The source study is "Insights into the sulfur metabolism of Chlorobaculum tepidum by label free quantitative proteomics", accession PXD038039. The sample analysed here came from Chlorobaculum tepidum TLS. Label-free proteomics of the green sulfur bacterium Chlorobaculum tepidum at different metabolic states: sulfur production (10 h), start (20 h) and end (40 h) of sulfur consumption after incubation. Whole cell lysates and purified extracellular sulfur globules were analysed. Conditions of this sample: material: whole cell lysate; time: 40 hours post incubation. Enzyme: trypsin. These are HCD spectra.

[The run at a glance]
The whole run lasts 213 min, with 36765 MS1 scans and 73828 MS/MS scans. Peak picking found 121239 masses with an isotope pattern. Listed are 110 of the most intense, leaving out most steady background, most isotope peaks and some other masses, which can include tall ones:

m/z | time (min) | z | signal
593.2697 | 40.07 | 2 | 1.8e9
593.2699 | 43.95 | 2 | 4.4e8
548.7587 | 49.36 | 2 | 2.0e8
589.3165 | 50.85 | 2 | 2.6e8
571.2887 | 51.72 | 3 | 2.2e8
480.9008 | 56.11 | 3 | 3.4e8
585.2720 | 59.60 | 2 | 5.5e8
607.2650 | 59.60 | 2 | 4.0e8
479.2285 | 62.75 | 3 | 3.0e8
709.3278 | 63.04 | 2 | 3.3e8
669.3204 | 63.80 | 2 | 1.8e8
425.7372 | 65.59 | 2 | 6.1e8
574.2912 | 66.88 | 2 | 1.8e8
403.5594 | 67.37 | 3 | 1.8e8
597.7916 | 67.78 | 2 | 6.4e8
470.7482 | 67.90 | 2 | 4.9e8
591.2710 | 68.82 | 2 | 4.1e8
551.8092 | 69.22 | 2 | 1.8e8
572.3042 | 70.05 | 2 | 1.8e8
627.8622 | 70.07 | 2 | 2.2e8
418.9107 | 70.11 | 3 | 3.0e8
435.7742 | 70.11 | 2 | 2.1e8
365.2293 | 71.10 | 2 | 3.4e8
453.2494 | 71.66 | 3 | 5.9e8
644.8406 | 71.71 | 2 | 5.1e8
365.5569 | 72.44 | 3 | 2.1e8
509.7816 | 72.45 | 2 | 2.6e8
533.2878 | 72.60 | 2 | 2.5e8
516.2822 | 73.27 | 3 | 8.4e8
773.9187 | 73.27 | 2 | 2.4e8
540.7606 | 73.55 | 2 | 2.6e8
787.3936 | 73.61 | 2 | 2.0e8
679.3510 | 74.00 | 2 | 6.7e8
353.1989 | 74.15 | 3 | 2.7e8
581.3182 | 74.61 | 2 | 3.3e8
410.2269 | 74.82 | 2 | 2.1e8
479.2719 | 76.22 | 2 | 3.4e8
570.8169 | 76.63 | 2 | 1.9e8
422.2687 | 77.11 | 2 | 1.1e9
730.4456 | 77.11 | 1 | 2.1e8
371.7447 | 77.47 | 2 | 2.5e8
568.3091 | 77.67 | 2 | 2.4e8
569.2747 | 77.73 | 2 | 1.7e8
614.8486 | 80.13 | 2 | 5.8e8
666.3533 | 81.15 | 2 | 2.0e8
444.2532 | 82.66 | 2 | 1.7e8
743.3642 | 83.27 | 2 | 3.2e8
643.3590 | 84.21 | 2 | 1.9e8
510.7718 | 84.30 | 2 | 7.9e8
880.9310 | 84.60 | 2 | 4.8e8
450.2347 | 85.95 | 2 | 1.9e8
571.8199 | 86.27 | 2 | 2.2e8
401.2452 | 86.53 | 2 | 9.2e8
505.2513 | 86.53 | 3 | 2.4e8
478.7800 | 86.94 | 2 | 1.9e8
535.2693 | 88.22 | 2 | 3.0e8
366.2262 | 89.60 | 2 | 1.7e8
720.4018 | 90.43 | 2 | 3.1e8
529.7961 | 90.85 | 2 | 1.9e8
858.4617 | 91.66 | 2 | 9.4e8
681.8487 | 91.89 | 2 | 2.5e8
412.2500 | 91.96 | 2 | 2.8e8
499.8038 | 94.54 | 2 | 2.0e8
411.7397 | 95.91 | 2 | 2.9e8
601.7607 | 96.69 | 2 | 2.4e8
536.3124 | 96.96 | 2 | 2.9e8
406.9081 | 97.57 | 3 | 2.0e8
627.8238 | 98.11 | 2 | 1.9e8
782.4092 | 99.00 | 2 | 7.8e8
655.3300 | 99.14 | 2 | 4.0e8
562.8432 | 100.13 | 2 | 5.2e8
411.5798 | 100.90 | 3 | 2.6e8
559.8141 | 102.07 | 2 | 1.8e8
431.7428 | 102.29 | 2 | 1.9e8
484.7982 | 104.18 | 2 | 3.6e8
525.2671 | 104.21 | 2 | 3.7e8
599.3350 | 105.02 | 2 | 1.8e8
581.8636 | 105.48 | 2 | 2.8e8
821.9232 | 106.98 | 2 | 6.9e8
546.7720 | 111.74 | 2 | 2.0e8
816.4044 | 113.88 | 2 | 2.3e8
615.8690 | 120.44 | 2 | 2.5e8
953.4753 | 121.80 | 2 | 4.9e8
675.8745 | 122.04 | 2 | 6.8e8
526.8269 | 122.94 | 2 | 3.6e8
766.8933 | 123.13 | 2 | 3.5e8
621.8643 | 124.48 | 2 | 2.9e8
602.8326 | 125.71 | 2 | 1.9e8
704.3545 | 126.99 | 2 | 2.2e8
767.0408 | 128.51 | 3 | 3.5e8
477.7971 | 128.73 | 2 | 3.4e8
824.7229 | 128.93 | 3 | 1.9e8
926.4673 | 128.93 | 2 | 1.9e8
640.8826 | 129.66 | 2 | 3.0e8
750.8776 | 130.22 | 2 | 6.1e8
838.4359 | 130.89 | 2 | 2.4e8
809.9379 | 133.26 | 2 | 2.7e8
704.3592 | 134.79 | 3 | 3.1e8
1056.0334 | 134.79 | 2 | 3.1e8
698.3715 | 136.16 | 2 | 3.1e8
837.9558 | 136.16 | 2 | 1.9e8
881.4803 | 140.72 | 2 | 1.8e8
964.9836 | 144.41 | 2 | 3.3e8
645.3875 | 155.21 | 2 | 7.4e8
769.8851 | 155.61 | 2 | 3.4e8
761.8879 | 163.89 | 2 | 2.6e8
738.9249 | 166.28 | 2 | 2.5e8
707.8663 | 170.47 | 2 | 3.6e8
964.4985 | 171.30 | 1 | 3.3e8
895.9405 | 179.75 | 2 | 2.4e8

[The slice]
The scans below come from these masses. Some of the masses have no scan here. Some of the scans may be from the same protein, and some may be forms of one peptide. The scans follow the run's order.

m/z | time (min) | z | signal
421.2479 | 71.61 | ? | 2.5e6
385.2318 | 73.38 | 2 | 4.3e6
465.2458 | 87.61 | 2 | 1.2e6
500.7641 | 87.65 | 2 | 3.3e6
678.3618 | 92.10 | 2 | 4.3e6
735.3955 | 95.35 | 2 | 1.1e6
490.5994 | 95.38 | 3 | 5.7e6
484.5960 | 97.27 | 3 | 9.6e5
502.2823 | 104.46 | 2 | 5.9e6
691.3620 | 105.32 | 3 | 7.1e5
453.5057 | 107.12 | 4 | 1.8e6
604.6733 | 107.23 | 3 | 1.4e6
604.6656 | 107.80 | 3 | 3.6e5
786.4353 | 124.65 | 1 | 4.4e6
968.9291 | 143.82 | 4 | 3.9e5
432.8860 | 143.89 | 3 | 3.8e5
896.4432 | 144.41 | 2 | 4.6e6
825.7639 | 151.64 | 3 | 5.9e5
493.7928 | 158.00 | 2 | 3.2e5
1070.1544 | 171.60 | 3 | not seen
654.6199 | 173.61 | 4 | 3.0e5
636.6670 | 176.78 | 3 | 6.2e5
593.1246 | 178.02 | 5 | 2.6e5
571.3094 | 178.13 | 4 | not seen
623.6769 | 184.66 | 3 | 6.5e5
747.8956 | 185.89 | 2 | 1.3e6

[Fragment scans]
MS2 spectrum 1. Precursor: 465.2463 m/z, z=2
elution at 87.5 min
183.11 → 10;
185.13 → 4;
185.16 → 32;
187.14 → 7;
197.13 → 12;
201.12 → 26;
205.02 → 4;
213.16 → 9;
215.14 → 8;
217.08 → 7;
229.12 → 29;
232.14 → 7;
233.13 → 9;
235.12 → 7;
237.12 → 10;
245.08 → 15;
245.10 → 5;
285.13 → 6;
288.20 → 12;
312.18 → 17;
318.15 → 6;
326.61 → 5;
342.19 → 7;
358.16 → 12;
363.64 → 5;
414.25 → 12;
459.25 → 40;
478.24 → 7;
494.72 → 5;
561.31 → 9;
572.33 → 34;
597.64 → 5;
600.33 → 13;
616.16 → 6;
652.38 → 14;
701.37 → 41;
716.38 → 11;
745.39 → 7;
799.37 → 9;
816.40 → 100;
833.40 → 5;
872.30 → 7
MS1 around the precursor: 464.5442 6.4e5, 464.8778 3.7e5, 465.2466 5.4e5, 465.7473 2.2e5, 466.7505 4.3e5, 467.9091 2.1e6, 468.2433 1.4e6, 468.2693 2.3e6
What each peak is:
- y2 +HR, 312.18
- y3 +F, 459.25
- y4 +I, 572.33
- y5 +E, 701.37
- y6 +D, 816.40
- b2 +ID, 229.12
- b3 +E, 358.16
- y5-18^2, 342.19
- y6-17, 799.37
- a2, 201.12
- internal DE-28, 217.08
- internal DE, 245.08
- internal FH, 285.13
Rank 1: IDEIFHR
Posterior probability: 99%
From: dTDP-glucose 4,6-dehydratase (rfbB, Q8KFL8)

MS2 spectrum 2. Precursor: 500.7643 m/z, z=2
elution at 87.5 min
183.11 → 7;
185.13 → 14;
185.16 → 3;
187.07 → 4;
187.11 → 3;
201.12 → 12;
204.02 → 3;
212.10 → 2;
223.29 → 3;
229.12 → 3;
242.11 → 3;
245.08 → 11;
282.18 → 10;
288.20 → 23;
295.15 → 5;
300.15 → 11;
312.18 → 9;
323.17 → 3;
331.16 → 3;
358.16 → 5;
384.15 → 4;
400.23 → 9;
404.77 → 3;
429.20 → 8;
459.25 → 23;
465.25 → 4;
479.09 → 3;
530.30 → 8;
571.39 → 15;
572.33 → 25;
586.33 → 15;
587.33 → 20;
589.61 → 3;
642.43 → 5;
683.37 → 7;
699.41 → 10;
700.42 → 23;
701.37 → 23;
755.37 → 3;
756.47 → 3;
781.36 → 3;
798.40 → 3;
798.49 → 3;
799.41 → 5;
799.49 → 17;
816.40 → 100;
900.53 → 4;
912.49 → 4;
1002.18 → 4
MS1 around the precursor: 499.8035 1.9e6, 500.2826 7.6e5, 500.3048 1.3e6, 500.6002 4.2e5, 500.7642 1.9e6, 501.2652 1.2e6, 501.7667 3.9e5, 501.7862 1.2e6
Relative to scan 1, the neutral mass is about 71.04 Da heavier. Recurring here: scan 1's y2, y3, y4, y5 and y6. Shifted by that mass: scan 1's b2 to 300.15 (b3 here), b3 to 429.20 (b4 here).
What each peak is:
- y2 +HR, 312.18
- y3 +F, 459.25
- y4 +I, 572.33
- y5 +E, 701.37
- y6 +D, 816.40
- y7^2 +I, 465.25
- b2 +AI, 185.13
- b3 +D, 300.15
- b4 +E, 429.20
- y2-17, 295.15
- y5-18, 683.37
- internal ID, 229.12
- internal DE, 245.08
- internal IDE, 358.16
Rank 1: AIDEIFHR
Posterior probability: 99%
From: dTDP-glucose 4,6-dehydratase (rfbB, Q8KFL8)
Probable co-eluting peptide: VTVLSVGPAR [z=2] - b2 201.12, y4 400.23, y6 586.33, y7 699.41, y8 798.49

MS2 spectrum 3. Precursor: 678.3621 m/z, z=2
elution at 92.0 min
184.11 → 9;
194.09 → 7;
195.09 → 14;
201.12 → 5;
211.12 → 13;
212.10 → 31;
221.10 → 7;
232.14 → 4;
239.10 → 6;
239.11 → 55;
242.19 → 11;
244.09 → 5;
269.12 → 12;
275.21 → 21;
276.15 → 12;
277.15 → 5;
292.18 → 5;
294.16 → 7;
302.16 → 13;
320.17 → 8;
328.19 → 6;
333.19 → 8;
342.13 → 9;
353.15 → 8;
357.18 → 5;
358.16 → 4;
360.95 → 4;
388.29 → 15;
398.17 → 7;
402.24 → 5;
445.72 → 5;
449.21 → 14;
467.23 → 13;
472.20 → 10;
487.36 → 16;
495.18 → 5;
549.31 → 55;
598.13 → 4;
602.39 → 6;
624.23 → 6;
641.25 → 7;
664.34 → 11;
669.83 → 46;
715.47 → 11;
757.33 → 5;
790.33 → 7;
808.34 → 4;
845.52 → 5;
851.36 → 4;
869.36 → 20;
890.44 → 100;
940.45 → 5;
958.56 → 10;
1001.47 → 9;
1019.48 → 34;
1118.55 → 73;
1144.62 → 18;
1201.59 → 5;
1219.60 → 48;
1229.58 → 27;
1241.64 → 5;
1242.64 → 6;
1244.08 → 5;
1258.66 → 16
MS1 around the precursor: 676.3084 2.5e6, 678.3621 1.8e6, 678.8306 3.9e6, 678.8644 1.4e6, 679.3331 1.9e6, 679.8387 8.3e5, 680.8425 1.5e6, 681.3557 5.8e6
What each peak is:
- y2 +KK, 275.21
- y3 +L, 388.29
- y4 +V, 487.36
- y5 +D, 602.39
- y6 +L, 715.47
- y8 +NE, 958.56
- y10 +GE, 1144.62
- y11 +N, 1258.66
- b2 +PN, 212.10
- b3 +G, 269.12
- b4 +E, 398.17
- b6 +NE, 641.25
- b8 +LD, 869.36
- y11-17, 1241.64
- b2-18, 194.09
- b5-17, 495.18
- b6-17, 624.23
- b8-18, 851.36
- a2, 184.11
- internal LDV, 328.19
- internal NEL, 357.18
- internal ELD, 358.16
- internal NELD, 472.20
- y11-17+i, 1242.64
Rank 1: PNGENELDVLKK
Posterior probability: 99%
From: DUF4295 domain-containing protein (CT1041, Q8KDK6)

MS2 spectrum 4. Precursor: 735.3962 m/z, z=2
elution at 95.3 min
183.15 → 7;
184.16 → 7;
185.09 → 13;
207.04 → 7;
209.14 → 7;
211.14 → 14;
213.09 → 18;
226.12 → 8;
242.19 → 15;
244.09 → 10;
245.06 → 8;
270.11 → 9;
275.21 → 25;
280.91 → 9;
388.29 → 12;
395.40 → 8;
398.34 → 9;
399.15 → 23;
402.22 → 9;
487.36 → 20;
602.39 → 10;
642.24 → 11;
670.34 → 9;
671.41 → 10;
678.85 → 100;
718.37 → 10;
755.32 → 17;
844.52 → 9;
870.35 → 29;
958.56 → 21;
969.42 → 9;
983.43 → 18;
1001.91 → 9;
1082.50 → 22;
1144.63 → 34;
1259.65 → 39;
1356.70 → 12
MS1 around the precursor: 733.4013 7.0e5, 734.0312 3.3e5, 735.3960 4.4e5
Compared with scan 3, this peptide measures about 114.07 Da heavier. Recurring here: scan 3's y2, y3, y4, y5, y8 and y10. Moved by the same mass: scan 3's b6 to 755.32 (b7 here), b8 to 983.43 (b9 here).
What each peak is:
- y2 +KK, 275.21
- y3 +L, 388.29
- y4 +V, 487.36
- y5 +D, 602.39
- y7 +EL, 844.52
- y8 +N, 958.56
- y10 +GE, 1144.63
- y11 +N[Deamidated], 1259.65
- y12 +P, 1356.70
- y12^2, 678.85
- b2 +IP, 211.14
- b7, 755.32
- b9 +LD, 983.43
- b10 +V, 1082.50
- y12-17^2, 670.34
- a2, 183.15
- internal PN[Deamidated]-28, 185.09
- internal PN[Deamidated], 213.09
- internal LK, 242.19
- internal EN, 244.09
- internal PN[Deamidated]G, 270.11
- internal PN[Deamidated]GE, 399.15
- internal PN[Deamidated]GENE, 642.24
Rank 1: IPN[Deamidated]GENELDVLKK
Posterior probability: 99%
From: DUF4295 domain-containing protein (CT1041, Q8KDK6)

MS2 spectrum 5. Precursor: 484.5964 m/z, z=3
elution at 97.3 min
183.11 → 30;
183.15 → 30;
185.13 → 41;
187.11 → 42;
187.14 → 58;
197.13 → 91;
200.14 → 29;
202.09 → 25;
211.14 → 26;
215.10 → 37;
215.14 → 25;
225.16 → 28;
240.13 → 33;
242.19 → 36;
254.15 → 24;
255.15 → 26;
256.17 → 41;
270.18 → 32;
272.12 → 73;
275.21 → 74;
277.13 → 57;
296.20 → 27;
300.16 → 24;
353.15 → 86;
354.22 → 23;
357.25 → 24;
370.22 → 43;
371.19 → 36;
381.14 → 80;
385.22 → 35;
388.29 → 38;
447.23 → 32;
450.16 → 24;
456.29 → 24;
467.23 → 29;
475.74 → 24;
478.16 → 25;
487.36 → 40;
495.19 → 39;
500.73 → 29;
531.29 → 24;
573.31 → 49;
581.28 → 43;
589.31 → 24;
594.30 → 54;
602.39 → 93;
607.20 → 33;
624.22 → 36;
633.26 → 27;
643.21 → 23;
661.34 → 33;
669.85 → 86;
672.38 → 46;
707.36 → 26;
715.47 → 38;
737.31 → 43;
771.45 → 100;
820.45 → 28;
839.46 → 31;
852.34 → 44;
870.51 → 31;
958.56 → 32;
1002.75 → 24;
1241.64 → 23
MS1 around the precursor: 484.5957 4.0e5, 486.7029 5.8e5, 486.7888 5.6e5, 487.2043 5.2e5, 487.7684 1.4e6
Against scan 4, the neutral mass is about 18.01 Da lighter. Recurring here: scan 4's b2, y2, y3, y4, y5 and y8. Moved by the same mass, divided by the ion's charge: that scan's b7 to 737.31, y11 to 1241.64, y12^2 to 669.85.
What each peak is:
- y2 +KK, 275.21
- y3 +L, 388.29
- y4 +V, 487.36
- y5 +D, 602.39
- y6 +L, 715.47
- y8 +NE, 958.56
- y11 +N[Ammonia-loss]GE, 1241.64
- y12^2 +P, 669.85
- b2 +IP, 211.14
- b7, 737.31
- y12-17^2, 661.34
- a2, 183.15
- internal PN[Ammonia-loss]GE, 381.14
- internal PN[Ammonia-loss]GEN, 495.19
- internal PN[Ammonia-loss]GENE, 624.22
Rank 1: IPN[Ammonia-loss]GENELDVLKK
Posterior probability: 70%
Competing matches: other (30%)
From: DUF4295 domain-containing protein (CT1041, Q8KDK6), if the peptide is right

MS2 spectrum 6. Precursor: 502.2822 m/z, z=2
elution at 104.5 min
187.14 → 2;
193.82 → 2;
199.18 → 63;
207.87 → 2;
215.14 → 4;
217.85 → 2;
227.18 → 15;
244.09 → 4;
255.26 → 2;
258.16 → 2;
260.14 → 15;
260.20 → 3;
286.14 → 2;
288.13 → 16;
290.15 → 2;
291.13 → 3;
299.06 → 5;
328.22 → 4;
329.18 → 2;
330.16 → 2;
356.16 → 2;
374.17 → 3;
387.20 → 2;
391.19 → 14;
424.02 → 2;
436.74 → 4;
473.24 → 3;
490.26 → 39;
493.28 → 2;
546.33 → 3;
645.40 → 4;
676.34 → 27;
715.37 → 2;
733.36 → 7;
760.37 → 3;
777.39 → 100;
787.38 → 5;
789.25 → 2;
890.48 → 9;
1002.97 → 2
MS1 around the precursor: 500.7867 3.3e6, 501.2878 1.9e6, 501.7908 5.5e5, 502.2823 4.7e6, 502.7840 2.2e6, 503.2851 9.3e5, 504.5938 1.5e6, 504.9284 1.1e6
What each peak is:
- y2 +DR, 290.15
- y3 +T, 391.19
- y4 +V, 490.26
- y5 +W, 676.34
- y6 +T, 777.39
- y7 +I, 890.48
- b2 +LI, 227.18
- b3 +T, 328.22
- y3-17, 374.17
- y4-17, 473.24
- y5-17^2, 330.16
- y6-17, 760.37
- y7-18^2, 436.74
- a2, 199.18
- precursor-18^2, 493.28
- internal IT-28, 187.14
- internal IT, 215.14
- internal TW-28, 260.14
- internal TW, 288.13
- internal TWV, 387.20
Rank 1: LITWVTDR
Posterior probability: 99%
From: dTDP-glucose 4,6-dehydratase (rfbB, Q8KFL8)

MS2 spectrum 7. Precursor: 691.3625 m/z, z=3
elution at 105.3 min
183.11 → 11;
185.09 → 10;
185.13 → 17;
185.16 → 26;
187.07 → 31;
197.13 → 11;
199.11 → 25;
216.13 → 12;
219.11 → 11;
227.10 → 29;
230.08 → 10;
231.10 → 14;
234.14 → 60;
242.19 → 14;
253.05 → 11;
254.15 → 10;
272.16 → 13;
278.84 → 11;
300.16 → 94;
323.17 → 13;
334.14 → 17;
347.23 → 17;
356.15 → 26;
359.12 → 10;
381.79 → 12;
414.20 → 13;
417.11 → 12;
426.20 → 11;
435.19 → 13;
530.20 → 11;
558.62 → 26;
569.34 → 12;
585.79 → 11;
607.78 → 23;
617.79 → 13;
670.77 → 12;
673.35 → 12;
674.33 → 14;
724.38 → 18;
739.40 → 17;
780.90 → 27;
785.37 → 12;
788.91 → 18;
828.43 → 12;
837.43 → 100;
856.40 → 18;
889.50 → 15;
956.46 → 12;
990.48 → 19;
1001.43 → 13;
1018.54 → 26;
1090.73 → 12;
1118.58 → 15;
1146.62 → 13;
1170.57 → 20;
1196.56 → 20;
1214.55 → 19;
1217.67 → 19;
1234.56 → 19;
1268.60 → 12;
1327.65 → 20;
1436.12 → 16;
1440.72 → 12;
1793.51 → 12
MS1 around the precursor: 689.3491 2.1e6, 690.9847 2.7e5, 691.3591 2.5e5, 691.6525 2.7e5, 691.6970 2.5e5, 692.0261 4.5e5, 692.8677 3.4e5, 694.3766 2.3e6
What each peak is:
- y2 +SK, 234.14
- y3 +I, 347.23
- y8, 889.50
- y9 +E, 1018.54
- y10 +K, 1146.62
- y11 +A, 1217.67
- y13^2 +ET, 724.38
- y14^2 +E, 788.91
- y15^2 +P, 837.43
- b2 +AD, 187.07
- b3 +L, 300.16
- y2-18, 216.13
- y15-18^2, 828.43
- a3, 272.16
- internal PEE, 356.15
Rank 1: ADLVPEETAKEAQTEIISK
Posterior probability: 99%
From: GTPase Era (era, Q8KFN3)

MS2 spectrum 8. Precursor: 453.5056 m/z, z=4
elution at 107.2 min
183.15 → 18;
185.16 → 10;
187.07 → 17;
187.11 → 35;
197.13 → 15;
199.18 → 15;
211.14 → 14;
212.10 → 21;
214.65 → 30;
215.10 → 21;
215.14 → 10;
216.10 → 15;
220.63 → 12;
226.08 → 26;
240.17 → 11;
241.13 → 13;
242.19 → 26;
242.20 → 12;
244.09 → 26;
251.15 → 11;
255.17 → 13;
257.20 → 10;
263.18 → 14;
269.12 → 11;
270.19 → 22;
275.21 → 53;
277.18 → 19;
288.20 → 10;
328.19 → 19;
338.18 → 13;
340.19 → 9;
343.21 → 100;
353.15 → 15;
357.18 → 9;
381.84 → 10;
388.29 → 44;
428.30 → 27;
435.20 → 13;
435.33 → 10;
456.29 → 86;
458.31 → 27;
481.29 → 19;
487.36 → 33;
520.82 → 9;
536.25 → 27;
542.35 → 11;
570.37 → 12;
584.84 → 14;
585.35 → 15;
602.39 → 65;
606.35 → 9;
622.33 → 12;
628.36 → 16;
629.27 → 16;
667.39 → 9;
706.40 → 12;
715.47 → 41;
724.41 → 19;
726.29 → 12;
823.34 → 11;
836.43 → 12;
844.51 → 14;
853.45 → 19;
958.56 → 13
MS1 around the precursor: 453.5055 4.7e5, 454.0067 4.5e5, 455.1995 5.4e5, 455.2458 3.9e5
Against scan 3, the neutral mass is about 455.28 Da heavier. The peaks in common include scan 3's y2, y3, y4, y5, y6 and y8. Moved by the same mass: scan 3's b2 to 667.39 (b6 here), b3 to 724.41 (b7 here), b4 to 853.45 (b8 here).
What each peak is:
- y2 +KK, 275.21
- y3 +L, 388.29
- y4 +V, 487.36
- y5 +D, 602.39
- y6 +L, 715.47
- y7 +E, 844.51
- y8 +N, 958.56
- b2 +SV, 187.11
- b3 +R, 343.21
- b4 +I, 456.29
- b5^2 +P, 277.18
- b6 +N, 667.39
- b7 +G, 724.41
- b8 +E, 853.45
- y2-18, 257.20
- b7-18, 706.40
- b8-17, 836.43
- a4, 428.30
- internal IP-28, 183.15
- internal GE, 187.07
- internal IP, 211.14
- internal PN, 212.10
- internal DV, 215.10
- internal EN-28, 216.10
- internal EN-18, 226.08
- internal LK, 242.19
- internal RI-28, 242.20
- internal EN, 244.09
- internal PNG, 269.12
- internal RI, 270.19
- internal LDV, 328.19
- internal NEL, 357.18
- internal RIPN, 481.29
Rank 1: SVRIPNGENELDVLKK
Posterior probability: 99%
From: DUF4295 domain-containing protein (CT1041, Q8KDK6)

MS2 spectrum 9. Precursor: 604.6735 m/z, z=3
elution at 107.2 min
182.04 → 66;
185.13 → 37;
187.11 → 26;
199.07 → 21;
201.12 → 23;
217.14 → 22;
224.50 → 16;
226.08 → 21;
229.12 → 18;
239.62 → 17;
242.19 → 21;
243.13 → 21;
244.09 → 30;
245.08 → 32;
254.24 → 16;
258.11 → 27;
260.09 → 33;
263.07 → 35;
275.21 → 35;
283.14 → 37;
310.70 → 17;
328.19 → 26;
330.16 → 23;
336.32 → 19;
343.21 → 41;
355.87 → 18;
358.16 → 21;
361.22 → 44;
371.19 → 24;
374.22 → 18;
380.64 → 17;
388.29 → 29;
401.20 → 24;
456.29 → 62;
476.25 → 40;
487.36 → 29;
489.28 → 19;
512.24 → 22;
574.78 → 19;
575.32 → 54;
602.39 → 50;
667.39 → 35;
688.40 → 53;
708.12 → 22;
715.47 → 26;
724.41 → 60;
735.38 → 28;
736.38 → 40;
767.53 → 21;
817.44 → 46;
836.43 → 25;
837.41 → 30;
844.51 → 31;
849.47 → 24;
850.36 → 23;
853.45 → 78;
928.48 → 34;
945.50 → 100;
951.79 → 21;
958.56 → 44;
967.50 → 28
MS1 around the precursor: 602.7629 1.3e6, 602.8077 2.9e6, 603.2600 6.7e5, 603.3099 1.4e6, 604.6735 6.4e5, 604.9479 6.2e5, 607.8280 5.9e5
What each peak is:
- y2 +KK, 275.21
- y3 +L, 388.29
- y4 +V, 487.36
- y5 +D, 602.39
- y6 +L, 715.47
- y7 +E, 844.51
- y8 +N, 958.56
- b2 +SV, 187.11
- b3 +R, 343.21
- b4 +I, 456.29
- b6 +PN, 667.39
- b7 +G, 724.41
- b8 +E, 853.45
- b9 +N, 967.50
- b8-17, 836.43
- internal LDV, 328.19
- internal ELD, 358.16
Rank 1: SVRIPNGENELDVLKK isolated at M+1
Posterior probability: 99%
From: DUF4295 domain-containing protein (CT1041, Q8KDK6)

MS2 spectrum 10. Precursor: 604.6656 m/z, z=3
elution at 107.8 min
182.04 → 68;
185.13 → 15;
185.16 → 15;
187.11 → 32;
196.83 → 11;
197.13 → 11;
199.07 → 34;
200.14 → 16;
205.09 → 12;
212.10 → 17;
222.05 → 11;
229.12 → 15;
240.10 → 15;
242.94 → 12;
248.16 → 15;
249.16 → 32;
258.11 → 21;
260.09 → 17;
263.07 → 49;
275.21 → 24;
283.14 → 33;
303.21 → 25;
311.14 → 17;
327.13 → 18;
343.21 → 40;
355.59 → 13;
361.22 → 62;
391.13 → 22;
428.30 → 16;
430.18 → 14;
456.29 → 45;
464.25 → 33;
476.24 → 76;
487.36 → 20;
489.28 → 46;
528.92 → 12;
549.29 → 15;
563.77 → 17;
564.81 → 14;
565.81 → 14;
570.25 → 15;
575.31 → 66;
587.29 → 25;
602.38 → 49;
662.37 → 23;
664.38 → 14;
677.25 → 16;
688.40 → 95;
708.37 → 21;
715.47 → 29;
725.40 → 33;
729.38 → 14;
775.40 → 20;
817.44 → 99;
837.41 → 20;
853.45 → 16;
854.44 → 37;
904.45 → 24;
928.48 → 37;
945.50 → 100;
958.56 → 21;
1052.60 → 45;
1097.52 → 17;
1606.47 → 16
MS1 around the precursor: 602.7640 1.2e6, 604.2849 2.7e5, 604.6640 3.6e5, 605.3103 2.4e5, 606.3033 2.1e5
Compared with scan 8, the neutral mass is about 0.98 Da heavier. Shared peaks include scan 8's b2, b3, b4, y2, y4, y5, y6 and y8. Shifted by that mass: scan 8's b7 to 725.40, b8 to 854.44.
What each peak is:
- y2 +KK, 275.21
- y4 +VL, 487.36
- y5 +D, 602.38
- y6 +L, 715.47
- y8 +NE, 958.56
- b2 +SV, 187.11
- b3 +R, 343.21
- b4 +I, 456.29
- b7 +PN[Deamidated]G, 725.40
- b8 +E, 854.44
- b10 +NE, 1097.52
- b7-17, 708.37
- b8-17, 837.41
- a4, 428.30
Rank 1: SVRIPN[Deamidated]GENELDVLKK
Posterior probability: 80%
Competing matches: other (20%)
From: DUF4295 domain-containing protein (CT1041, Q8KDK6), if the peptide is right

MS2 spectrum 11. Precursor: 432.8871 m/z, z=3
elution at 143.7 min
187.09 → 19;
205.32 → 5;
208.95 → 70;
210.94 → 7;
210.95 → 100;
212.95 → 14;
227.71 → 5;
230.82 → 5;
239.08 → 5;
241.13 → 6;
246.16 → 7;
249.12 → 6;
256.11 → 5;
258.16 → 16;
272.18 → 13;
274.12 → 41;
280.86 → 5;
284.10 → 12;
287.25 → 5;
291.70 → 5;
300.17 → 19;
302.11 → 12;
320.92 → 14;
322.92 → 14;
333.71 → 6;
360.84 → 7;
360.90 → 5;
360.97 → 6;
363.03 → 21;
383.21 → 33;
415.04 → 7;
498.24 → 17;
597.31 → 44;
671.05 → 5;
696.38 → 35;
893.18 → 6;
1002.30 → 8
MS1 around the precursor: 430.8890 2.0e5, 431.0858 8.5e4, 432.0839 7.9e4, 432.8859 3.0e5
What each peak is:
- y2 +AR, 246.16
- y3 +H, 383.21
- y4 +D, 498.24
- y5 +V, 597.31
- y6 +V, 696.38
- b2 +DW, 302.11
- b2-18, 284.10
- a2, 274.12
Rank 1: DWLWVVDHAR
Posterior probability: 99%
From: dTDP-glucose 4,6-dehydratase (rfbB, Q8KFL8)

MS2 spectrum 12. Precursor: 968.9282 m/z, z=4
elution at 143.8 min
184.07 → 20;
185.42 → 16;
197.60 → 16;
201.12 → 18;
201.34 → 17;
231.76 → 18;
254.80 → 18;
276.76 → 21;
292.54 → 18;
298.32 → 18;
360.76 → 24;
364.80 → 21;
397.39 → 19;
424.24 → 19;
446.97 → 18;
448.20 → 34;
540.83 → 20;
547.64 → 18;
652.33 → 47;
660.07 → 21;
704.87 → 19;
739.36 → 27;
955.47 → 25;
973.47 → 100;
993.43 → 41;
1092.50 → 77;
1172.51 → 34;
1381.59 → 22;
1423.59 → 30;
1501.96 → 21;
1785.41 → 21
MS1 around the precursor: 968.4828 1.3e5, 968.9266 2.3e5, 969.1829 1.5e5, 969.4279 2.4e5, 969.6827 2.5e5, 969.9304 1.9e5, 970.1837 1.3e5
What each peak is:
- y6, 652.33
- y7 +S, 739.36
- y9 +PH, 973.47
- b3 +FYH, 448.20
- b8, 993.43
- b9 +V, 1092.50
- y9-18, 955.47
- internal IS, 201.12
Rank 1: FYHISTDEVYGSLGSEGMFSESTPYDPHSPYSASK
Posterior probability: 60%
Competing matches: other (40%)
From: dTDP-glucose 4,6-dehydratase (rfbB, Q8KFL8), if the peptide is right

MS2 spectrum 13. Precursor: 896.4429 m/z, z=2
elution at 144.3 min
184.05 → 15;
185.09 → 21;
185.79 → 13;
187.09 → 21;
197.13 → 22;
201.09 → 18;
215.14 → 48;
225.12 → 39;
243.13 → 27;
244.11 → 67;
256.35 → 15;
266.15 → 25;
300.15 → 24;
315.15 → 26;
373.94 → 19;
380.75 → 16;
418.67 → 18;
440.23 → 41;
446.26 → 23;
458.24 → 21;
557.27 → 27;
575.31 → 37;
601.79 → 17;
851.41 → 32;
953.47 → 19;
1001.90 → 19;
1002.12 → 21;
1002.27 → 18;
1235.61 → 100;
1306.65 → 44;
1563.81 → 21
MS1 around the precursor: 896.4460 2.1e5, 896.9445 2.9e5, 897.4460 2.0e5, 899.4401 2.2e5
What each peak is:
- y4, 446.26
- y5 +E, 575.31
- y7 +FE, 851.41
- y11, 1235.61
- y12 +A, 1306.65
- b2 +EL, 243.13
- b3 +G, 300.15
- b5 +WA, 557.27
- b2-18, 225.12
- a2, 215.14
- internal PS, 185.09
- internal GW, 244.11
- internal GWA, 315.15
Rank 1: ELGWAPSVTFEEGLEK
Posterior probability: 90%
From: dTDP-glucose 4,6-dehydratase (rfbB, Q8KFL8)

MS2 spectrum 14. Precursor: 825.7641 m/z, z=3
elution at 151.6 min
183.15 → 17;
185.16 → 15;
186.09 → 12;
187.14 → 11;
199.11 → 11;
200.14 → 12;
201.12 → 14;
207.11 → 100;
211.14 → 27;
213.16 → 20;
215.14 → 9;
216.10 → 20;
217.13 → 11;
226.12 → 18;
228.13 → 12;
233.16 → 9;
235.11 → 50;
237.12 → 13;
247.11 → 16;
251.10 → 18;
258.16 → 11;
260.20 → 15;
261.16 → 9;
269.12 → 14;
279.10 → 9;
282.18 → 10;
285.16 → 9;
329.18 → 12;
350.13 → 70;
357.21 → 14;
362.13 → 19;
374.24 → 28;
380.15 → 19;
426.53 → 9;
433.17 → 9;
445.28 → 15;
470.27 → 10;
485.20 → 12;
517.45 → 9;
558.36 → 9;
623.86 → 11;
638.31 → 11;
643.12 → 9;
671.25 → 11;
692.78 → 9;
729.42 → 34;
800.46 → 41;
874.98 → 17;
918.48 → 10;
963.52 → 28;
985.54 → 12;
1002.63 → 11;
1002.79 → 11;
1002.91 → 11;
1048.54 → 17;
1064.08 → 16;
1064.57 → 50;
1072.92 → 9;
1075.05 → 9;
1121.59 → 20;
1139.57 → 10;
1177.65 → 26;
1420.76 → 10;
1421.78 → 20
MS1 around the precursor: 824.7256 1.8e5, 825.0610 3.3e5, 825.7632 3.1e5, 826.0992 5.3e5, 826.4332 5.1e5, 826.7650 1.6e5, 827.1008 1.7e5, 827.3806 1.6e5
What each peak is:
- y2 +LK, 260.20
- y3 +N, 374.24
- y4 +A, 445.28
- y5 +L, 558.36
- y7 +GN, 729.42
- y8 +A, 800.46
- y9 +Y, 963.52
- y10 +T, 1064.57
- y11 +L, 1177.65
- y16^2, 874.98
- b2 +YA, 235.11
- b3 +D, 350.13
- y3-17, 357.21
- a2, 207.11
- internal AN, 186.09
- internal TI-28, 187.14
- internal NL-28, 200.14
- internal TI, 215.14
- internal TN, 216.10
- internal NL, 228.13
- internal DY-28, 251.10
- internal DY, 279.10
- internal GNL, 285.16
- internal ITN, 329.18
- internal DYT-18, 362.13
- internal DYT, 380.15
Rank 1: YADYTITNLDKLTYAGNLANLK
Posterior probability: 99%
From: dTDP-glucose 4,6-dehydratase (rfbB, Q8KFL8)

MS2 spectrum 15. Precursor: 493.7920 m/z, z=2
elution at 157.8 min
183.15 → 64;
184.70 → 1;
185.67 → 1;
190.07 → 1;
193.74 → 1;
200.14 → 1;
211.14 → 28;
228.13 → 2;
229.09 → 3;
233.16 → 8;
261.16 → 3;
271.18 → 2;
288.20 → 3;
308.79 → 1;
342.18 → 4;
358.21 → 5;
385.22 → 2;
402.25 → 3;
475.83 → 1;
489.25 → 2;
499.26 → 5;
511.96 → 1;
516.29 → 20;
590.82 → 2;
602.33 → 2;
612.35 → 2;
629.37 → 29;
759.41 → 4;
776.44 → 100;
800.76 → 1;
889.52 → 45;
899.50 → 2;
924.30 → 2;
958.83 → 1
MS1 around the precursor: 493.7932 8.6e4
What each peak is:
- y2 +IR, 288.20
- y3 +N, 402.25
- y4 +N, 516.29
- y5 +I, 629.37
- y6 +F, 776.44
- y7 +L, 889.52
- b2 +PL, 211.14
- b3 +F, 358.21
- y2-17, 271.18
- y3-17, 385.22
- y4-17, 499.26
- y5-17, 612.35
- y6-17, 759.41
- a2, 183.15
- internal IN-28, 200.14
- internal IN, 228.13
- internal NN, 229.09
- internal LF-28, 233.16
- internal LF, 261.16
- internal INN, 342.18
- internal FINN, 489.25
Rank 1: PLFINNIR
Posterior probability: 99%
From: dTDP-glucose 4,6-dehydratase (rfbB, Q8KFL8)

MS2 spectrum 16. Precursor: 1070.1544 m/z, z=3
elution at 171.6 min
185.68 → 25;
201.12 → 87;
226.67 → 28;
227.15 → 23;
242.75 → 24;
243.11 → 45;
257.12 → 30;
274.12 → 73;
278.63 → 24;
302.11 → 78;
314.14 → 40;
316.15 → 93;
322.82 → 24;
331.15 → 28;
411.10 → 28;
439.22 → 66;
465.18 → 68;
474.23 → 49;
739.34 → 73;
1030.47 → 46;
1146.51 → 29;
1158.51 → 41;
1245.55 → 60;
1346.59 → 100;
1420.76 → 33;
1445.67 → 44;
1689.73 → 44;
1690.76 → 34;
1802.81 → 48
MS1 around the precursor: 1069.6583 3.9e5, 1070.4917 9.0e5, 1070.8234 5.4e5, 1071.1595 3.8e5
What each peak is:
- y3 +YEK, 439.22
- y5 +HY, 739.34
- y7 +YQ, 1030.47
- y9 +GA, 1158.51
- y10 +S, 1245.55
- y11 +T, 1346.59
- y12 +V, 1445.67
- y14 +DE, 1689.73
- y15 +L, 1802.81
- b2 +TV, 201.12
- b3 +D, 316.15
- internal NQ, 243.11
- internal DW-28, 274.12
- internal DW, 302.11
- internal NQA, 314.14
- internal DWY, 465.18
Rank 1: TVDWYLENQAWLDEVTSGAYQHYYEK
Posterior probability: 90%
From: dTDP-glucose 4,6-dehydratase (rfbB, Q8KFL8)

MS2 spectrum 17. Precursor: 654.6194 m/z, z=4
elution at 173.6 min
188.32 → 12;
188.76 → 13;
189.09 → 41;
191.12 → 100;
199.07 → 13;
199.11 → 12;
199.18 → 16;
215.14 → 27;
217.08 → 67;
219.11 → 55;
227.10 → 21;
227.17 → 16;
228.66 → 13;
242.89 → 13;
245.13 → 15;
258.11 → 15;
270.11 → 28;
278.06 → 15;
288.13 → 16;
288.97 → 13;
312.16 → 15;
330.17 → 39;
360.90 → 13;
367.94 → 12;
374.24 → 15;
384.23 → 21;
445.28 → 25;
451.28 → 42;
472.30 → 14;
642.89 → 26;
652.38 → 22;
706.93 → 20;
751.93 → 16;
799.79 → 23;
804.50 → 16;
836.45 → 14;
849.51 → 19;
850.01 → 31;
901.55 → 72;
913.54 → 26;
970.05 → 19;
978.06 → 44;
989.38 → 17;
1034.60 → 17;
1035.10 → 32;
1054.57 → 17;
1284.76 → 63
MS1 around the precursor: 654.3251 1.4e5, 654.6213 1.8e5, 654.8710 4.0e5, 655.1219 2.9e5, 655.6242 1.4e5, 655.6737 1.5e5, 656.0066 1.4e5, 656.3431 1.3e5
What each peak is:
- y3 +LNK, 374.24
- y4 +A, 445.28
- y7 +FVI, 804.50
- y8 +P, 901.55
- y8^2, 451.28
- y12, 1284.76
- y12^2, 642.89
- y13^2 +K, 706.93
- y15^2 +WV, 849.51
- y16^2 +Q, 913.54
- y17^2 +E, 978.06
- y17^3, 652.38
- y18^2 +I, 1034.60
- y21^3 +SEL, 799.79
- b2 +FA, 219.11
- b3-18, 288.13
- a2, 191.12
- internal SE-28, 189.09
- internal SE-18, 199.07
- internal PT, 199.11
- internal LI-28, 199.18
- internal SE, 217.08
- internal LI, 227.17
- internal PF, 245.13
- internal EQ, 258.11
- internal SEL-18, 312.16
- internal SEL, 330.17
- internal KPTG, 384.23
- y15^2+i, 850.01
- y18^2+i, 1035.10
Rank 1: FASELIEQWVKPTGKPFVIALNK
Posterior probability: 99%
From: GTPase Era (era, Q8KFN3)

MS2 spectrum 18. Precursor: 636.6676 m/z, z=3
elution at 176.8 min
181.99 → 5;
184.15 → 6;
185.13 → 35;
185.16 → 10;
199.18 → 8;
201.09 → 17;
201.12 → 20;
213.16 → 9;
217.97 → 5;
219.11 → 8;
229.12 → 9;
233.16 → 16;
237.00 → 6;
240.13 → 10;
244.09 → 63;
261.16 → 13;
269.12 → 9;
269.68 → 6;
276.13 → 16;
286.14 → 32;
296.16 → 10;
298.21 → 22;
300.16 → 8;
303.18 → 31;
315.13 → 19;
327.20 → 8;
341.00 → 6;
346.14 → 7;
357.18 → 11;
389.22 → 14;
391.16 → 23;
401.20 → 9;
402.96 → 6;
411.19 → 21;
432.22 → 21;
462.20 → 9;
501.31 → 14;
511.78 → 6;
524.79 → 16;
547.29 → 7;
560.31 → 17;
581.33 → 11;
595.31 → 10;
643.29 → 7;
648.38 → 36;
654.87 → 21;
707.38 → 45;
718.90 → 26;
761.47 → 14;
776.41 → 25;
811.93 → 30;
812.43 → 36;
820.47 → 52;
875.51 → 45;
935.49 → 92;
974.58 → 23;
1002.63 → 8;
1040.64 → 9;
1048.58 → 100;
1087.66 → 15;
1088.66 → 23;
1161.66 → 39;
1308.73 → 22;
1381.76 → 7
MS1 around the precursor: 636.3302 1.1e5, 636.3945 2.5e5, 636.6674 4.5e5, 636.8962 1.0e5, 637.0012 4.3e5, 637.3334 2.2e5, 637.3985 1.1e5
What each peak is:
- y2 +QR, 303.18
- y3 +E, 432.22
- y4 +K, 560.31
- y5 +F, 707.38
- y6 +L, 820.47
- y7 +D, 935.49
- y8 +L, 1048.58
- y8^2, 524.79
- y9 +L, 1161.66
- y9^2, 581.33
- y10 +F, 1308.73
- y10^2, 654.87
- y12^2 +GA, 718.90
- y13^2 +D, 776.41
- y14^2 +A, 811.93
- b3 +GDI, 286.14
- b4 +A, 357.18
- internal DI-28, 201.12
- internal AF, 219.11
- internal DI, 229.12
- internal FL-28, 233.16
- internal ADG, 244.09
- internal FL, 261.16
- internal GAF, 276.13
- internal DIA, 300.16
- internal ADGA, 315.13
- internal GAFL, 389.22
- internal DGAF, 391.16
- y14^2+i, 812.43
Rank 1: GDIADGAFLLDLFKEQR
Posterior probability: 99%
From: dTDP-glucose 4,6-dehydratase (rfbB, Q8KFL8)
Probable co-eluting peptide: AILVNIFGGIVR [z=2] - b2 185.13, b3 298.21, y5 501.31, y6 648.38, y7 761.47, y8 875.51, y9 974.58, y10 1087.66

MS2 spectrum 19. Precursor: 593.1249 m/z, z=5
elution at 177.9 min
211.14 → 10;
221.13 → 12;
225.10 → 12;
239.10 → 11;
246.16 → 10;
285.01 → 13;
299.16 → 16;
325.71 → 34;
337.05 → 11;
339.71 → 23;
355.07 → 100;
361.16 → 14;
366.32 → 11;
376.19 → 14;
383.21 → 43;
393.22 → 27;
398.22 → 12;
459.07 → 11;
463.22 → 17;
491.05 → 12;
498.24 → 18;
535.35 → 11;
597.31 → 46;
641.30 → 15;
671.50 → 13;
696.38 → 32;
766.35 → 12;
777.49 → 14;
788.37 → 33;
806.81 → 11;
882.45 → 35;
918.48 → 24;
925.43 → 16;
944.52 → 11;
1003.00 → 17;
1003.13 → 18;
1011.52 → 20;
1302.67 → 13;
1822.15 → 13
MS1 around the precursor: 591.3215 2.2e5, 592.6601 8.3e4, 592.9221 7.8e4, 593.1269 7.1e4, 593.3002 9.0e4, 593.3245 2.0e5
What each peak is:
- y2 +AR, 246.16
- y3 +H, 383.21
- y4 +D, 498.24
- y5 +V, 597.31
- y5^2, 299.16
- y6 +V, 696.38
- y7 +W, 882.45
- y15^2, 918.48
- b6^2, 339.71
- b7 +V, 777.49
Rank 1: LEKPLPVYGQGLNVRDWLWVVDHAR isolated at M+1
Posterior probability: 90%
From: dTDP-glucose 4,6-dehydratase (rfbB, Q8KFL8)

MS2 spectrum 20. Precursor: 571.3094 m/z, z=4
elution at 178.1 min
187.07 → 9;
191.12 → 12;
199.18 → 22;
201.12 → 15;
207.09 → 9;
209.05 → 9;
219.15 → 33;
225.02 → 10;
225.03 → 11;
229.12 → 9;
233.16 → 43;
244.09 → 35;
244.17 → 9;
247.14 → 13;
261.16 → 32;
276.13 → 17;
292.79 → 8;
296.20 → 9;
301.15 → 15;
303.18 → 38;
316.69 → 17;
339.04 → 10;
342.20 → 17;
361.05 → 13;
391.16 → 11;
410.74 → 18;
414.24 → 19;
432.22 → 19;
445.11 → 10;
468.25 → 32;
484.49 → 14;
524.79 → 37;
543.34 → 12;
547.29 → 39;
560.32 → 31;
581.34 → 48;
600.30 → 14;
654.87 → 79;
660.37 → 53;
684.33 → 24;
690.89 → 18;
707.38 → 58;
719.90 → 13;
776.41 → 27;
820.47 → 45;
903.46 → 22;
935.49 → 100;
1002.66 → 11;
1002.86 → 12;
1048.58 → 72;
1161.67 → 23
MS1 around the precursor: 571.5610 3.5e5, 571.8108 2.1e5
Against scan 18, the neutral mass is about 374.23 Da heavier. The peaks in common include that scan's y6, y7, y8, y8^2, y9, y9^2, y10^2 and y13^2. Shifted by that mass: scan 18's b3 to 660.37 (b6 here).
What each peak is:
- y2 +QR, 303.18
- y3 +E, 432.22
- y4 +K, 560.32
- y5 +F, 707.38
- y6 +L, 820.47
- y6^2, 410.74
- y7 +D, 935.49
- y7^2, 468.25
- y8 +L, 1048.58
- y8^2, 524.79
- y9 +L, 1161.67
- y9^2, 581.34
- y10^2 +F, 654.87
- y13^2 +DGA, 776.41
- b2 +FV, 247.14
- b5 +KGD, 547.29
- b6 +I, 660.37
- b9 +ADG, 903.46
- a2, 219.15
- internal AD, 187.07
- internal DI-28, 201.12
- internal DI, 229.12
- internal FL-28, 233.16
- internal ADG, 244.09
- internal FL, 261.16
- internal GAF, 276.13
- internal KGD, 301.15
- internal LLD, 342.20
- internal DGAF, 391.16
- internal KGDI, 414.24
Rank 1: FVKGDIADGAFLLDLFKEQR
Posterior probability: 99%
From: dTDP-glucose 4,6-dehydratase (rfbB, Q8KFL8)

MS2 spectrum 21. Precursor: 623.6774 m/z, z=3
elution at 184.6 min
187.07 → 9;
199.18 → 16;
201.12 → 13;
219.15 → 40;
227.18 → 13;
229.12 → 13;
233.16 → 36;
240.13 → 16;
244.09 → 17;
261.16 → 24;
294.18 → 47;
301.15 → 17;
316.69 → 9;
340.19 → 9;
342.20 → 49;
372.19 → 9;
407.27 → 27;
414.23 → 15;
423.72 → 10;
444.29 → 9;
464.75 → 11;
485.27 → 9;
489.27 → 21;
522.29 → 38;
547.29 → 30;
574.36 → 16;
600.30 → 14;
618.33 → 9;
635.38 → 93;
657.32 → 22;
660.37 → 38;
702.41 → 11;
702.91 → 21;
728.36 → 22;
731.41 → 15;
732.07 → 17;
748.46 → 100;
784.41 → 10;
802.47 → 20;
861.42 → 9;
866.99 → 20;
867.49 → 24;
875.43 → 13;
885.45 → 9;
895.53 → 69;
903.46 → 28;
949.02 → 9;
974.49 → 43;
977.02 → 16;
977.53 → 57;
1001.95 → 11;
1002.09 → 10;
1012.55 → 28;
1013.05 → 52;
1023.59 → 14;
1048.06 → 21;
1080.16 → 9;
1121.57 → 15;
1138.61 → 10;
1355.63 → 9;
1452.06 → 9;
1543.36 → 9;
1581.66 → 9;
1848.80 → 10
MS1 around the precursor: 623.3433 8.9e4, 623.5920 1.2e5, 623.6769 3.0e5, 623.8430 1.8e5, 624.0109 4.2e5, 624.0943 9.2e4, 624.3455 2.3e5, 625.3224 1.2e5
Compared with scan 20, this peptide measures about 413.20 Da lighter. Shared peaks include that scan's b5, b6 and b9. Moved by the same mass: that scan's y5 to 294.18 (y2 here), y6 to 407.27 (y3 here), y7 to 522.29 (y4 here), y8 to 635.38 (y5 here), y9 to 748.46 (y6 here).
What each peak is:
- y2 +FK, 294.18
- y3 +L, 407.27
- y4 +D, 522.29
- y5 +L, 635.38
- y6 +L, 748.46
- y7 +F, 895.53
- y9 +GA, 1023.59
- y10 +D, 1138.61
- b5, 547.29
- b6 +I, 660.37
- b7 +A, 731.41
- b8^2 +D, 423.72
- b9 +G, 903.46
- b10 +A, 974.49
- b11 +F, 1121.57
- b9-18, 885.45
- a2, 219.15
- internal AD, 187.07
- internal LL-28, 199.18
- internal DI-28, 201.12
- internal LL, 227.18
- internal DI, 229.12
- internal FL-28, 233.16
- internal ADG, 244.09
- internal FL, 261.16
- internal KGD, 301.15
- internal LLD, 342.20
- internal KGDI, 414.23
- internal FLLD, 489.27
Rank 1: FVKGDIADGAFLLDLFK
Posterior probability: 99%
From: dTDP-glucose 4,6-dehydratase (rfbB, Q8KFL8)

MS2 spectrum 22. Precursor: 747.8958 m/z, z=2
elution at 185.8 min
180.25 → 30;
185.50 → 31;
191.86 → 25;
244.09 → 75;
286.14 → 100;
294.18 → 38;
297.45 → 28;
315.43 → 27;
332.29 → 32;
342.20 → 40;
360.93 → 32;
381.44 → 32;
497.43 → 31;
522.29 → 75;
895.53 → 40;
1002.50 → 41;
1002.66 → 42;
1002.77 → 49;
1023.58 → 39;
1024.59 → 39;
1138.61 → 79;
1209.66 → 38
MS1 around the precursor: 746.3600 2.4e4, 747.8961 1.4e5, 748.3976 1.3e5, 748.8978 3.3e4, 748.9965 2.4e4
Against scan 21, this peptide measures about 374.23 Da lighter. Shared peaks include scan 21's y2, y4, y7, y9 and y10. Moved by the same mass: scan 21's b6 to 286.14 (b3 here).
What each peak is:
- y2 +FK, 294.18
- y4 +DL, 522.29
- y7 +FLL, 895.53
- y9 +GA, 1023.58
- y10 +D, 1138.61
- y11 +A, 1209.66
- b3 +GDI, 286.14
- internal ADG, 244.09
- internal LLD, 342.20
Rank 1: GDIADGAFLLDLFK
Posterior probability: 90%
From: dTDP-glucose 4,6-dehydratase (rfbB, Q8KFL8)

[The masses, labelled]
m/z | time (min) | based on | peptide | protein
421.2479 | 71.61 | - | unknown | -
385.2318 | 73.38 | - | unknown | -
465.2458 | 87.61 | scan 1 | IDEIFHR | rfbB
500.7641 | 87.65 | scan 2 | AIDEIFHR | rfbB
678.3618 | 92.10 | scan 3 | PNGENELDVLKK | DUF4295 domain-containing protein (Q8KDK6)
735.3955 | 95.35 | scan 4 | IPN[Deamidated]GENELDVLKK | DUF4295 domain-containing protein (Q8KDK6)
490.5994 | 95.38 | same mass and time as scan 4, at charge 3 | IPN[Deamidated]GENELDVLKK | DUF4295 domain-containing protein (Q8KDK6)
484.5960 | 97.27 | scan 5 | IPN[Ammonia-loss]GENELDVLKK (uncertain) | DUF4295 domain-containing protein (Q8KDK6), if the peptide is right
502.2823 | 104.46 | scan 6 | LITWVTDR | rfbB
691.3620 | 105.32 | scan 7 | ADLVPEETAKEAQTEIISK | era
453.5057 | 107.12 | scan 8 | SVRIPNGENELDVLKK | DUF4295 domain-containing protein (Q8KDK6)
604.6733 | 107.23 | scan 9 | SVRIPNGENELDVLKK isolated at M+1 | DUF4295 domain-containing protein (Q8KDK6)
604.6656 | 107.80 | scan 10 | SVRIPN[Deamidated]GENELDVLKK (uncertain) | DUF4295 domain-containing protein (Q8KDK6), if the peptide is right
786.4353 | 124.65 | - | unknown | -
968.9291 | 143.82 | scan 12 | FYHISTDEVYGSLGSEGMFSESTPYDPHSPYSASK (uncertain) | rfbB, if the peptide is right
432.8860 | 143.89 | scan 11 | DWLWVVDHAR | rfbB
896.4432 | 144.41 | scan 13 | ELGWAPSVTFEEGLEK | rfbB
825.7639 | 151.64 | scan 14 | YADYTITNLDKLTYAGNLANLK | rfbB
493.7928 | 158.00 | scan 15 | PLFINNIR | rfbB
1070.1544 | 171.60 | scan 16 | TVDWYLENQAWLDEVTSGAYQHYYEK | rfbB
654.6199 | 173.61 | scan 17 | FASELIEQWVKPTGKPFVIALNK | era
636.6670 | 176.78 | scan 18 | GDIADGAFLLDLFKEQR | rfbB
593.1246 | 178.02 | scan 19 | LEKPLPVYGQGLNVRDWLWVVDHAR isolated at M+1 | rfbB
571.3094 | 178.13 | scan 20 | FVKGDIADGAFLLDLFKEQR | rfbB
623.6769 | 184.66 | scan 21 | FVKGDIADGAFLLDLFK | rfbB
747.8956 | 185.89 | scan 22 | GDIADGAFLLDLFK | rfbB

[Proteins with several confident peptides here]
- Scans 1, 2, 6, 11, 13, 14, 15, 16, 18, 19, 20, 21 and 22: 13 peptides of dTDP-glucose 4,6-dehydratase (rfbB, Q8KFL8). These scans cover residues 24-45, 55-74, 197-237, 279-286 and 303-344 of its 349 residues. Scan 12 may belong here too.
- Scans 3, 4, 8 and 9: 3 peptides of DUF4295 domain-containing protein (CT1041, Q8KDK6). These scans cover residues 41-56 of its 63 residues. Scans 5 and 10 may belong here too.
- Scans 7 and 17: 2 peptides of GTPase Era (era, Q8KFN3). These scans cover residues 108-149 of its 305 residues.